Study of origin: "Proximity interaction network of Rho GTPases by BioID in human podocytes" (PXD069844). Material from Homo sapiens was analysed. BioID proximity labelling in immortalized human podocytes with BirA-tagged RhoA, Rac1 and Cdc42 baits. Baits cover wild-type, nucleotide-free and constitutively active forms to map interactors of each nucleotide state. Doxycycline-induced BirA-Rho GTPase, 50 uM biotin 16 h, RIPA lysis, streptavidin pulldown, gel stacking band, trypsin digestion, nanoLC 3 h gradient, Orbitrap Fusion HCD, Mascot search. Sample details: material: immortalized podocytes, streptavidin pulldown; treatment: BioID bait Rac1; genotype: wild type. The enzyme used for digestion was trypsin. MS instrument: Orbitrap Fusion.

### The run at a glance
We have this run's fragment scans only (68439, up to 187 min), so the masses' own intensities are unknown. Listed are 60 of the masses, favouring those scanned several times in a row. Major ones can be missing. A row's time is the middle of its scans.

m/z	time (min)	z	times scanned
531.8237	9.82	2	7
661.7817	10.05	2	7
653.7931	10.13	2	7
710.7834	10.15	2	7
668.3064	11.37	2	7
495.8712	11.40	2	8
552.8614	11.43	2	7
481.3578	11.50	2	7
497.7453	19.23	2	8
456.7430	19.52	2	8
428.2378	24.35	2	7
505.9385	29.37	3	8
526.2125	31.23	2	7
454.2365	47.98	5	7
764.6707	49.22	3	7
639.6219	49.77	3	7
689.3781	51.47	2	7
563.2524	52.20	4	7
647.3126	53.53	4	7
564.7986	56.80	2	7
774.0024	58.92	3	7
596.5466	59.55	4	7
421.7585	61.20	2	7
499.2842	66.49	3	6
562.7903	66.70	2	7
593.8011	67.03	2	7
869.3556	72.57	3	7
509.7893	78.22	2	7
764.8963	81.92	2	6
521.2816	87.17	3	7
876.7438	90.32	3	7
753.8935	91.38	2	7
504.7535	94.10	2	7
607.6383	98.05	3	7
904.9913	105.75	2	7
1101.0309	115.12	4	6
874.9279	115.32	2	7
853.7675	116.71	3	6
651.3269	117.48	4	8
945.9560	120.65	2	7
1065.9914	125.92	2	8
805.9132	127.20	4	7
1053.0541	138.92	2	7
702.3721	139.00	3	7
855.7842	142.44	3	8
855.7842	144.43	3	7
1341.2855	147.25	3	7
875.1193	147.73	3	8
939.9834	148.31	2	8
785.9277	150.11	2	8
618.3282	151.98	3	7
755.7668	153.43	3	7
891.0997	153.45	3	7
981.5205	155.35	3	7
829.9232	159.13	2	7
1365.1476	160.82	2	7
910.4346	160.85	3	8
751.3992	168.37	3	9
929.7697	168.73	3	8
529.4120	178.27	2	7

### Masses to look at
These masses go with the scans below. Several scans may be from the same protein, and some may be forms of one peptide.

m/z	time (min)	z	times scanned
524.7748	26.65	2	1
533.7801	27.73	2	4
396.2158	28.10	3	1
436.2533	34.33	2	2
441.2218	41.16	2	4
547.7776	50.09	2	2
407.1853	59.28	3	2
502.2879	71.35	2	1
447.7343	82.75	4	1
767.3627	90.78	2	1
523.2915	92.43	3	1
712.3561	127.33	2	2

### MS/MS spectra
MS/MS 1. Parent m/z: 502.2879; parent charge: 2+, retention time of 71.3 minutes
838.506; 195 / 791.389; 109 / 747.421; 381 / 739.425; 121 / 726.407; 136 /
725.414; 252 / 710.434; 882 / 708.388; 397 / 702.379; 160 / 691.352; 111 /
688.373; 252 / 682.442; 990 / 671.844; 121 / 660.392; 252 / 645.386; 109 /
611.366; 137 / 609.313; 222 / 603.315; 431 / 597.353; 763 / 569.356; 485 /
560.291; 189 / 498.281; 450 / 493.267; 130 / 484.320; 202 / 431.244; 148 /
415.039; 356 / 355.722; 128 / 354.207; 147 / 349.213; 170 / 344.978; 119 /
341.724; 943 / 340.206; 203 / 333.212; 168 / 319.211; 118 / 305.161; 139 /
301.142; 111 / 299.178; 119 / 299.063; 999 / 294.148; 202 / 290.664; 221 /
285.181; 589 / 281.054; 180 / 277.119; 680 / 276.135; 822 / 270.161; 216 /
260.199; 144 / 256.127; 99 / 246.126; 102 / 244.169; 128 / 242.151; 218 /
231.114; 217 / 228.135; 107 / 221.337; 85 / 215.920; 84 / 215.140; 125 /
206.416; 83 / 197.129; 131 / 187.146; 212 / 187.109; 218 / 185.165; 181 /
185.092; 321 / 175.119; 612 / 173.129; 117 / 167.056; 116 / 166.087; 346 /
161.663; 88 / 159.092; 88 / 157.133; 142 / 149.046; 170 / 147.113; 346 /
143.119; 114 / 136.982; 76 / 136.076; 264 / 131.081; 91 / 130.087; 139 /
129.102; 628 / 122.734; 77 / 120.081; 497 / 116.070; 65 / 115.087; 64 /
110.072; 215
Fragment matches:
166.087  y1 +F
294.148  y2 +Q
498.281  b4
597.353  b5 +V
299.178  b5++
710.434  b6 +I
355.722  b6++
838.506  b7 +Q
276.135  y2-H2O
277.119  y2-NH3
290.664  b5-NH3++
569.356  a5
682.442  a6
120.081  imm F
Proposed sequence: (fo)-RKGQVIQF
Probability: 65%
Alternatives: RK(fo)GQVIQF (10%)
These differ only in where the modification sits.
Protein: Large ribosomal subunit protein eL42 (RPL36A, P83881) (or a close relative), if the peptide is right

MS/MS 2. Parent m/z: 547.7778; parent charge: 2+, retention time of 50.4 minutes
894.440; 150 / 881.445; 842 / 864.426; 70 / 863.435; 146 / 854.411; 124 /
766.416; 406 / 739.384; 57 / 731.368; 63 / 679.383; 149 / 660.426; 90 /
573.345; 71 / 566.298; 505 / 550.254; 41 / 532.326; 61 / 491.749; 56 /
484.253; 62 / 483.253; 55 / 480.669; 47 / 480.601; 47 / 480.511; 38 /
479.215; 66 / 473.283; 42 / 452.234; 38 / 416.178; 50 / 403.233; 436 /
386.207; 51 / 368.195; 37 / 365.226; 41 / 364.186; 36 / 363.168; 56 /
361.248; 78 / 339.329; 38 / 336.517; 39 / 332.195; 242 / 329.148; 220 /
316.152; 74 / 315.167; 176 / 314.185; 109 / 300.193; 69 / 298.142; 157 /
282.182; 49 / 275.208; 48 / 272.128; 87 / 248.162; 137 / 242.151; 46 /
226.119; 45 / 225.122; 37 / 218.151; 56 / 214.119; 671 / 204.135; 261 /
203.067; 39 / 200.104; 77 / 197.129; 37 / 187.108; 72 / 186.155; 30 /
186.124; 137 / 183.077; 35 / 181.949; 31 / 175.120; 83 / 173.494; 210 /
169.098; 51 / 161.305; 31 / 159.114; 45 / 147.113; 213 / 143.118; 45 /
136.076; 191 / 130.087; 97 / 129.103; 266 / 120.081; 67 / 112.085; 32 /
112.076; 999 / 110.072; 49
Fragment matches:
147.113  y1 +K
204.135  y2 +G
332.195  y3 +Q
403.233  y4 +A
566.298  y5 +Y
679.383  y6 +L
766.416  y7 +S
881.445  y8 +D
214.119  b2 +GK(fo)
329.148  b3 +D
416.178  b4 +S
129.103  y1-H2O
130.087  y1-NH3
187.108  y2-NH3
314.185  y3-H2O
315.167  y3-NH3
386.207  y4-NH3
863.435  y8-H2O
864.426  y8-NH3
186.124  a2
200.104  AQ internal
203.067  DS internal
272.128  K(fo)D internal
298.142  DSL-H2O internal
316.152  DSL internal
363.168  YAQ internal
479.215  DSLY internal
136.076  imm Y
Proposed sequence: GK(fo)DSLYAQGK
Probability: 60%
Alternatives: (fo)-GKDSLYAQGK (25%)
These differ only in where the modification sits.
Protein: Large ribosomal subunit protein eL42 (RPL36A, P83881)

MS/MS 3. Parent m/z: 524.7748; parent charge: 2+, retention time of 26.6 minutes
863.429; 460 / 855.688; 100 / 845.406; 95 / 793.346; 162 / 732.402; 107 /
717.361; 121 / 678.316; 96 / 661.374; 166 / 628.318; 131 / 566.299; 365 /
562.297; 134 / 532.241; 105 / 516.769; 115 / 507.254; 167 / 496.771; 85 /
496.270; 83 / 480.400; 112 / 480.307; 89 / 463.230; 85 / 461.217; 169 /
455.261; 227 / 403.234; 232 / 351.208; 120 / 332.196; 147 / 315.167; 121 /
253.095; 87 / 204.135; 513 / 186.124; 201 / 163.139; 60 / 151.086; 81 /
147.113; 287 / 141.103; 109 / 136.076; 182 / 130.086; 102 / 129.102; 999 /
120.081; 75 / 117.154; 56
Fragment matches:
147.113  y1 +K
204.135  y2 +G
332.196  y3 +Q
403.234  y4 +A
566.299  y5 +Y
863.429  y8 +D(-h2o)SL
496.270  y9++ +K
186.124  b2 +GK
717.361  b7
845.406  b8 +Q
129.102  y1-H2O
130.086  y1-NH3
315.167  y3-NH3
628.318  b6-H2O
136.076  imm Y
496.771  y9++ 13C
Proposed sequence: GKD(-h2o)SLYAQGK
Probability: 50%
Alternatives: GKDS(-h2o)LYAQGK (30%)
These differ only in where the modification sits.
Protein: Large ribosomal subunit protein eL42 (RPL36A, P83881)

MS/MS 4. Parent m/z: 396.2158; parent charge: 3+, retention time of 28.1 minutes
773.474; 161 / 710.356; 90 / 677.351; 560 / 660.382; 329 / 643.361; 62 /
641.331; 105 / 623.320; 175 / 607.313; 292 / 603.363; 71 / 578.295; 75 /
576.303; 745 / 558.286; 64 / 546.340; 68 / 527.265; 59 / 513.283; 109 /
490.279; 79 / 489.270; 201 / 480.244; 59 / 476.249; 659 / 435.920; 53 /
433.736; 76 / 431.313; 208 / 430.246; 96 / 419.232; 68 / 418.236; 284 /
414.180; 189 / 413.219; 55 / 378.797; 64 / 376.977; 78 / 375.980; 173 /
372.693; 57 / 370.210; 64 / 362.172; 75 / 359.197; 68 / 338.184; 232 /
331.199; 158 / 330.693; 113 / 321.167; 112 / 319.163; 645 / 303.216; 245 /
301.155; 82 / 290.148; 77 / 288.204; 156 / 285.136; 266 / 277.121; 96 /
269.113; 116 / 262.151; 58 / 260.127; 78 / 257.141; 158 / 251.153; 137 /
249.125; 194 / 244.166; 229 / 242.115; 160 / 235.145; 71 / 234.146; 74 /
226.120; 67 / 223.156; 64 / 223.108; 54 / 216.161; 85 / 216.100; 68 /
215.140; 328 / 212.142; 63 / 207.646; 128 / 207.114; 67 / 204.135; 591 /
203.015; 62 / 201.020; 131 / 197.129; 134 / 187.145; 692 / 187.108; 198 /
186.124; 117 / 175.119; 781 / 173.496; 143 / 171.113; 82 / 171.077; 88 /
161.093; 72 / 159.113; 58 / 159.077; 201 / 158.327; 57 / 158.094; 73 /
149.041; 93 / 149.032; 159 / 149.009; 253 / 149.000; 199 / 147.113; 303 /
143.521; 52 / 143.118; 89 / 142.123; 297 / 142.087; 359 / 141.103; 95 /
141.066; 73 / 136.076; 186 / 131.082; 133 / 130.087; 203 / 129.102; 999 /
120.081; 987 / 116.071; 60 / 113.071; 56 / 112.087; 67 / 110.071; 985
Fragment matches:
175.119  y1 +R
303.216  y2 +K
431.313  y3 +K
216.161  y3++
546.340  y4 +D
603.363  y5 +G
660.382  y6 +G
330.693  y6++
773.474  y7 +L
285.136  b2 +HF
414.180  b3 +E
527.265  b4 +L
158.094  y1-NH3
207.646  y3-NH3++
643.361  y6-NH3
257.141  a2
301.155  GDK internal
110.071  imm H
112.087  imm R-NH3
120.081  imm F
Proposed sequence: HFELGGDKKR
Probability: 99%
Protein: Large ribosomal subunit protein eL42 (RPL36A, P83881) (or a close relative)

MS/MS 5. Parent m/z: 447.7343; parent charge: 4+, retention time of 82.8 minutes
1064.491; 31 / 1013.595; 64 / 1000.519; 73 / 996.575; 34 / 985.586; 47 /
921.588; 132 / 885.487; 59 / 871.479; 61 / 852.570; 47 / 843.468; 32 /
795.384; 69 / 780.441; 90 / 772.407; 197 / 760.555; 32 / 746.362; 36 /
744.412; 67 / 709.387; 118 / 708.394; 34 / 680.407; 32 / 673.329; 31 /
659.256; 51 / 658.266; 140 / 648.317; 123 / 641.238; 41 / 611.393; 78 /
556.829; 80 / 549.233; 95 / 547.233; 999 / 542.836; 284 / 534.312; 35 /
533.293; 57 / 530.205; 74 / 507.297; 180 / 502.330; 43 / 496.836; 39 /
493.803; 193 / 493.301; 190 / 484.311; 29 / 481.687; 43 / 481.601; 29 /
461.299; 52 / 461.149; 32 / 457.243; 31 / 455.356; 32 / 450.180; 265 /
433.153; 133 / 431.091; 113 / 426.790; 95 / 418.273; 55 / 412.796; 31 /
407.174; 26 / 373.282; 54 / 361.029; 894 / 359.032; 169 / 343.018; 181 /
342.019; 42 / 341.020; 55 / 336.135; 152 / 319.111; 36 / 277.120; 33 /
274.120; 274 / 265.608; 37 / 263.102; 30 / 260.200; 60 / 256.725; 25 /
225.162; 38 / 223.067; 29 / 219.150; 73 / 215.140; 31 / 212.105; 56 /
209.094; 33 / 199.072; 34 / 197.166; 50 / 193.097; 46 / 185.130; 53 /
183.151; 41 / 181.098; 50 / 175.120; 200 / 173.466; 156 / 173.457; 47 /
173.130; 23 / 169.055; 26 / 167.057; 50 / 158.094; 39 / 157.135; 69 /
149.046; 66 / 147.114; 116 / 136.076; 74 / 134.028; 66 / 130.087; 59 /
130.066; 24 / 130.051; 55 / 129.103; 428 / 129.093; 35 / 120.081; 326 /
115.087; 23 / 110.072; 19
Fragment matches:
175.120  y1 +R
336.135  y2 +C(cm)
450.180  y3 +N
547.233  y4 +P
274.120  y4++
852.570  b7
426.790  b7++
1013.595  b8 +C(cm)
507.297  b8++
556.829  b9++ +V
158.094  y1-NH3
319.111  y2-NH3
433.153  y3-NH3
530.205  y4-NH3
265.608  y4-NH3++
658.266  y5-H2O
659.256  y5-NH3
225.162  b2-NH3
418.273  b7-NH3++
985.586  a8
Proposed sequence: KIVLRLEC(cm)VEPNC(cm)R
Probability: 99%
Protein: Large ribosomal subunit protein eL42 (RPL36A, P83881) (or a close relative)

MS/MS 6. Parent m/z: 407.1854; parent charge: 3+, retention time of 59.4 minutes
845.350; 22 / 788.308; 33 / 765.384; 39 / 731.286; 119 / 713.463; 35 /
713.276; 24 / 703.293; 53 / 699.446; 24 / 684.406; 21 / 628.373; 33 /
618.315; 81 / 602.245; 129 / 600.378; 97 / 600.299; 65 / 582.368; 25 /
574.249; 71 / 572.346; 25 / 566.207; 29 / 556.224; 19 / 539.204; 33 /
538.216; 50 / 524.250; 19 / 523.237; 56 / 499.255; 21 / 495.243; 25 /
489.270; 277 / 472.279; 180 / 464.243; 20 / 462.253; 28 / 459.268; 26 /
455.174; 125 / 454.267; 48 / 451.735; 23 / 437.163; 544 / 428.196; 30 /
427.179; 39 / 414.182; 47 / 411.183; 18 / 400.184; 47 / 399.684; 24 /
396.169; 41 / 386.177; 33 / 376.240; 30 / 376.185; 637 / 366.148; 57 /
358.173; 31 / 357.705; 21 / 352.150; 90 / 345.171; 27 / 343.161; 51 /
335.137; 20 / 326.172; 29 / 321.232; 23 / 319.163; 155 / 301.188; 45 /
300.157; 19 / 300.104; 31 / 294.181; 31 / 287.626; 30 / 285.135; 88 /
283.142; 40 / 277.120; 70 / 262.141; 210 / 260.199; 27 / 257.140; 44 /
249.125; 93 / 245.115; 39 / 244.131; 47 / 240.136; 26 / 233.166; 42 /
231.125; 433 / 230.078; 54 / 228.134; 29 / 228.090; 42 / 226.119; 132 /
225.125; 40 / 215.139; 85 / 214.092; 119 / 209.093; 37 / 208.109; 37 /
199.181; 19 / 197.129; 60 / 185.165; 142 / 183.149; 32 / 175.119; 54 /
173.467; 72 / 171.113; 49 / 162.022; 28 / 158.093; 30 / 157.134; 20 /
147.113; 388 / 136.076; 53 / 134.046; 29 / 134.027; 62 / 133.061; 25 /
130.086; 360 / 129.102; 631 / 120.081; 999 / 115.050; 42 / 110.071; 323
Fragment matches:
147.113  y1 +K
262.141  y2 +D
319.163  y3 +G
376.185  y4 +G
489.270  y5 +L
618.315  y6 +E
765.384  y7 +F
455.174  b3 +(fo)-C(cm)KH
228.090  b3++
602.245  b4 +F
731.286  b5 +E
366.148  b5++
129.102  y1-H2O
130.086  y1-NH3
244.131  y2-H2O
245.115  y2-NH3
358.173  y4-H2O
600.299  y6-H2O
300.104  b2-H2O
437.163  b3-H2O
713.276  b5-H2O
162.022  a1
427.179  a3
574.249  a4
703.293  a5
115.050  GG internal
171.113  LG internal
228.134  LGG internal
230.078  GGD internal
249.125  FE-CO internal
257.140  HF-CO internal
277.120  FE internal
285.135  HF internal
300.157  ELG internal
343.161  LGGD internal
396.169  HFE-H2O internal
414.182  HFE internal
110.071  imm H
120.081  imm F
Proposed sequence: (fo)-C(cm)KHFELGGDK
Probability: 85%
Protein: Large ribosomal subunit protein eL42 (RPL36A, P83881) (or a close relative)

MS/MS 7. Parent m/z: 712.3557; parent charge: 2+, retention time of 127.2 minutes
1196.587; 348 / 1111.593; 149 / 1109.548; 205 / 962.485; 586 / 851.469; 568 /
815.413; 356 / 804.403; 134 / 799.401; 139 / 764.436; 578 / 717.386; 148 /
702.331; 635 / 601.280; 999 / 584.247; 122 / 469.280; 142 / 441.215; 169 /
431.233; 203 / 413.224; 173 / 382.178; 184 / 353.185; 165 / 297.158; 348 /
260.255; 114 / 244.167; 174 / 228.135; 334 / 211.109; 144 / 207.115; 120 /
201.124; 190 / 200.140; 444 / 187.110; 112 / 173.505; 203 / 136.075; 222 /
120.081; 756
Fragment matches:
601.280  y5
702.331  y6 +T
815.413  y7 +L
962.485  y8 +F
1109.548  y9 +F
1196.587  y10 +S
228.135  b2 +NL
584.247  y5-NH3
211.109  b2-NH3
297.158  b3-H2O
200.140  a2
201.124  LS internal
382.178  SFF internal
120.081  imm F
Proposed sequence: NLSFFLTPPC(cm)AR
Probability: 99%
Protein: Signal transducer and activator of transcription 1-alpha/beta (STAT1, P42224)

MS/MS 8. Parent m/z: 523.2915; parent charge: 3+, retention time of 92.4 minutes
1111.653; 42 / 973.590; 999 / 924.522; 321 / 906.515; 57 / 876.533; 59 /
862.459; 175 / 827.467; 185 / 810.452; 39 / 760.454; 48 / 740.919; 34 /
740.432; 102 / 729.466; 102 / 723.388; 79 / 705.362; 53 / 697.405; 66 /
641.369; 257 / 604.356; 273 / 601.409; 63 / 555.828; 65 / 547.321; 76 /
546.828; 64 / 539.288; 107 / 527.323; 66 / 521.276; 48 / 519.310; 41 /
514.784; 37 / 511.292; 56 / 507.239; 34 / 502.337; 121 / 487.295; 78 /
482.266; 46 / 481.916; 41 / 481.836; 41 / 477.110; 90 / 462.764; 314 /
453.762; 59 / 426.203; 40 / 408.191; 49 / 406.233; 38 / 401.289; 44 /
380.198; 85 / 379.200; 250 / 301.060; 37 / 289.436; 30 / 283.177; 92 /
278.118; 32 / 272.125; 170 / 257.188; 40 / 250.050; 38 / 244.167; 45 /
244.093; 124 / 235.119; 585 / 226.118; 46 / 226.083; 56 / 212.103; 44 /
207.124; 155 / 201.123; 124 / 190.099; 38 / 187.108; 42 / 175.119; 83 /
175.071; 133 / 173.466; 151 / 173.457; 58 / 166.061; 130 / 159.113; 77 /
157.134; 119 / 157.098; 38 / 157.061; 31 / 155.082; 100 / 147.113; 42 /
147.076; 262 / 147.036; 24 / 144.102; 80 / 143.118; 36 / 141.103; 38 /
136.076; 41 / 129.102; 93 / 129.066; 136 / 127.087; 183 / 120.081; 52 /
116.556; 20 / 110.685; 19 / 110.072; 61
Fragment matches:
175.119  y1 +R
401.289  y3 +LL
502.337  y4 +T
601.409  y5 +V
729.466  y6 +Q
876.533  y7 +F
973.590  y8 +P
487.295  y8++
555.828  y9++ +H
604.356  y10++ +P
697.405  y12++ +SV
740.919  y13++ +S
175.071  b2 +SS
546.828  y9-H2O++
547.321  y9-NH3++
157.061  b2-H2O
244.093  b3-H2O
147.076  a2
110.072  imm H
120.081  imm F
Proposed sequence: SSSVPHPFQVTLLR
Probability: 99%
Protein: Rho guanine nucleotide exchange factor 16 (ARHGEF16, Q5VV41)

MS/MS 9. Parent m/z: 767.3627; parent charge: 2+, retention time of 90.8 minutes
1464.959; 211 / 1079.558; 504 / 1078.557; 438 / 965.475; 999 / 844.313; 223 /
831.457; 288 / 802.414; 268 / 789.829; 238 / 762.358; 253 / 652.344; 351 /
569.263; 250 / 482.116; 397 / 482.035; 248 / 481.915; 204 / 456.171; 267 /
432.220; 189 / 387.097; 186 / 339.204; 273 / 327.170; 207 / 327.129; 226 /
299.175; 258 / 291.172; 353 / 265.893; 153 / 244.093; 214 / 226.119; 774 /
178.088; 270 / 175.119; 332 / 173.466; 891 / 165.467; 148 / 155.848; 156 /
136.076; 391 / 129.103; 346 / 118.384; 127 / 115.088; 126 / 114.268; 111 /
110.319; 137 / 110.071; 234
Fragment matches:
175.119  y1 +R
432.220  y3 +QE
802.414  y6 +QEI
965.475  y7 +Y
1078.557  y8 +L
652.344  y10++ +PQ
456.171  b4
569.263  b5 +L
339.204  PQL internal
136.076  imm Y
1079.558  y8 13C
Proposed sequence: DDPQLYQEIQER
Probability: 99%
Protein: Rho guanine nucleotide exchange factor 16 (ARHGEF16, Q5VV41)

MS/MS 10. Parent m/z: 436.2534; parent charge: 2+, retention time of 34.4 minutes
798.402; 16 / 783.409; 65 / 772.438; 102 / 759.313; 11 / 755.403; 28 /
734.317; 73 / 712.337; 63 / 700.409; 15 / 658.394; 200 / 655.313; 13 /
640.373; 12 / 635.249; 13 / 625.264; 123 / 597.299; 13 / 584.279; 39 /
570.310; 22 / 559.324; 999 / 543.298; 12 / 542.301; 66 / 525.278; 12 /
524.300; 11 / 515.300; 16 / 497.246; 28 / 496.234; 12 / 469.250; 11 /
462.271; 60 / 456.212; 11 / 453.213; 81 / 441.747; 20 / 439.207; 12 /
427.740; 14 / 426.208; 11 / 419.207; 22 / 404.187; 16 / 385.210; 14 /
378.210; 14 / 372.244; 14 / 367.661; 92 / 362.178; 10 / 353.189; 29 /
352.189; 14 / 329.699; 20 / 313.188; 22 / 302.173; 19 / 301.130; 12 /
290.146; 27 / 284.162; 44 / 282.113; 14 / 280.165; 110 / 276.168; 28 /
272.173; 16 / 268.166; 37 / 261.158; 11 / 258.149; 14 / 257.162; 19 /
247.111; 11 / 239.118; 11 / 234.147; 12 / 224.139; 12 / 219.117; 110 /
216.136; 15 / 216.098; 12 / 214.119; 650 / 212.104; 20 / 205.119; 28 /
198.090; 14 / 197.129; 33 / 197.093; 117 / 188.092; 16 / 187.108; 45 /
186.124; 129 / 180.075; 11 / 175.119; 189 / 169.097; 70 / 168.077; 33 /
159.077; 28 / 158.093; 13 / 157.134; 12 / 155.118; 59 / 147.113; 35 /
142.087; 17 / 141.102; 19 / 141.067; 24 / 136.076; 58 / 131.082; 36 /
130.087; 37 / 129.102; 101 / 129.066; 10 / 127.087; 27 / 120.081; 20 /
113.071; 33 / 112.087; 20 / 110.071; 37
Fragment matches:
175.119  y1 +R
276.168  y2 +T
462.271  y3 +K(cm)
559.324  y4 +P
280.165  y4++
658.394  y5 +V
329.699  y5++
772.438  y6 +N
214.119  b2 +VN
313.188  b3 +V
158.093  y1-NH3
542.301  y4-NH3
640.373  y5-H2O
755.403  y6-NH3
378.210  y6-NH3++
197.093  b2-NH3
186.124  a2
427.740  p-NH3++
197.129  VP internal
284.162  PK(cm) internal
385.210  PK(cm)T internal
112.087  imm R-NH3
Proposed sequence: VNVPK(cm)TR
Probability: 75%
Protein: Large ribosomal subunit protein eL42 (RPL36A, P83881) (or a close relative), if the peptide is right

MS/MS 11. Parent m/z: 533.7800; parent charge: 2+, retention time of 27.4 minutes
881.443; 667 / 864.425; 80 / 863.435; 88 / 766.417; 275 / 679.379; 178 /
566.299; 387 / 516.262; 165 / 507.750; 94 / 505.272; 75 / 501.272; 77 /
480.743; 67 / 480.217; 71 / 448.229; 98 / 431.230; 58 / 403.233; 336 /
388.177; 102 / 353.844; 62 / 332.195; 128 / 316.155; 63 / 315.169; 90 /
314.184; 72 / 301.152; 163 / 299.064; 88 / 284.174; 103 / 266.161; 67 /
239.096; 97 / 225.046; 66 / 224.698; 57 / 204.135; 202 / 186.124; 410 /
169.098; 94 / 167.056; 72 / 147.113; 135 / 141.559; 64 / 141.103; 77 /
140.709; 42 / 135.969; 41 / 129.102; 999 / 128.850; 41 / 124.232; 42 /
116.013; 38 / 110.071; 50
Fragment matches:
147.113  y1 +K
204.135  y2 +G
332.195  y3 +Q
403.233  y4 +A
566.299  y5 +Y
679.379  y6 +L
766.417  y7 +S
881.443  y8 +D
505.272  y9++ +K
186.124  b2 +GK
301.152  b3 +D
388.177  b4 +S
501.272  b5 +L
863.435  b8 +YAQ
129.102  y1-H2O
314.184  y3-H2O
315.169  y3-NH3
864.425  y8-NH3
169.098  b2-NH3
316.155  DSL internal
Proposed sequence: GKDSLYAQGK
Probability: 99%
Protein: Large ribosomal subunit protein eL42 (RPL36A, P83881)

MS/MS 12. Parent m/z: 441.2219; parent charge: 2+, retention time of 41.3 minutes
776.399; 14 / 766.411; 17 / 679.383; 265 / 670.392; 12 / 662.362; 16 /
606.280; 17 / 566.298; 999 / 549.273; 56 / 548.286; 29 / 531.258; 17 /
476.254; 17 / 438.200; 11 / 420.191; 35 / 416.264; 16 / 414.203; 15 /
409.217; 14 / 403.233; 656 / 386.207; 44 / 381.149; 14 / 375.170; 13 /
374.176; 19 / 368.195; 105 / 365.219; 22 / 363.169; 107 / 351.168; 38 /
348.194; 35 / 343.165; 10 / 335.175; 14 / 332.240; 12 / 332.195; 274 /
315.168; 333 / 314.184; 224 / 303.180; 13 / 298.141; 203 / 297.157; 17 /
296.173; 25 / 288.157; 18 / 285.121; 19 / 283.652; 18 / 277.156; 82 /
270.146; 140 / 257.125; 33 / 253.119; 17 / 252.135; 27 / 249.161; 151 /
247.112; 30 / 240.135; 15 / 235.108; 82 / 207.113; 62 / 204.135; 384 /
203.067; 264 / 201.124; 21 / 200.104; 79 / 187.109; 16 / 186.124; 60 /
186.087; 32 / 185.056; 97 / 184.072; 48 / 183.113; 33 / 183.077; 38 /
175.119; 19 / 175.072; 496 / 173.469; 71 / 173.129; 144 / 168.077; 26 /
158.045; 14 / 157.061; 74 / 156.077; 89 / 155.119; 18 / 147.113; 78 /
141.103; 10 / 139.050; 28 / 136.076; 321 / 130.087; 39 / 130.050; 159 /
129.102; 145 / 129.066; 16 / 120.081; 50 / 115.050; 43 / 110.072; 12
Relative to scan 11, this peptide measures about 185.12 Da lighter. Recurring here: that scan's y1, y2, y3, y4, y5, y6 and y7. Shifted by that mass: that scan's b4 to 203.067 (b2 here).
Fragment matches:
147.113  y1 +K
204.135  y2 +G
332.195  y3 +Q
403.233  y4 +A
566.298  y5 +Y
283.652  y5++
679.383  y6 +L
766.411  y7 +S
203.067  b2 +DS
129.102  y1-H2O
130.087  y1-NH3
186.124  y2-H2O
187.109  y2-NH3
314.184  y3-H2O
315.168  y3-NH3
386.207  y4-NH3
549.273  y5-NH3
662.362  y6-NH3
185.056  b2-H2O
298.141  b3-H2O
175.072  a2
288.157  a3
173.129  SL-CO internal
183.113  SL-H2O internal
186.087  QG internal
200.104  AQ internal
201.124  SL internal
207.113  YA-CO internal
235.108  YA internal
249.161  LY-CO internal
257.125  AQG internal
277.156  LY internal
348.194  LYA internal
363.169  YAQ internal
420.191  YAQG internal
476.254  LYAQ internal
136.076  imm Y
Proposed sequence: DSLYAQGK
Probability: 99%
Protein: Large ribosomal subunit protein eL42 (RPL36A, P83881)

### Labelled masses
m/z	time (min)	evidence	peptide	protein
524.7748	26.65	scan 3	GKD(-h2o)SLYAQGK (site uncertain)	RPL36A
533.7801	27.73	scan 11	GKDSLYAQGK	RPL36A
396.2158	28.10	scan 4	HFELGGDKKR	RPL36A (or a close relative)
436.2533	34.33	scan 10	VNVPK(cm)TR (uncertain)	RPL36A (or a close relative), if the peptide is right
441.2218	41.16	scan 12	DSLYAQGK	RPL36A
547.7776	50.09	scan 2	GK(fo)DSLYAQGK (site uncertain)	RPL36A
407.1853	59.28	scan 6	(fo)-C(cm)KHFELGGDK	RPL36A (or a close relative)
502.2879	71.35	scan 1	(fo)-RKGQVIQF (uncertain)	RPL36A (or a close relative), if the peptide is right
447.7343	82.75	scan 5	KIVLRLEC(cm)VEPNC(cm)R	RPL36A (or a close relative)
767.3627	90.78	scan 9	DDPQLYQEIQER	ARHGEF16
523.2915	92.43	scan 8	SSSVPHPFQVTLLR	ARHGEF16
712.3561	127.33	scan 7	NLSFFLTPPC(cm)AR	STAT1

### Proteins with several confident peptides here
- Scans 2, 3, 4, 5, 6, 11 and 12: 5 peptides of Large ribosomal subunit protein eL42 (RPL36A, P83881). These scans cover residues 29-38, 65-78 and 88-99 of its 106 residues. 3 of the peptides could also come from a close relative. Scans 1 and 10 may belong here too.
- Scans 8 and 9: 2 peptides of Rho guanine nucleotide exchange factor 16 (ARHGEF16, Q5VV41). These scans cover residues 211-222 and 576-589 of its 709 residues.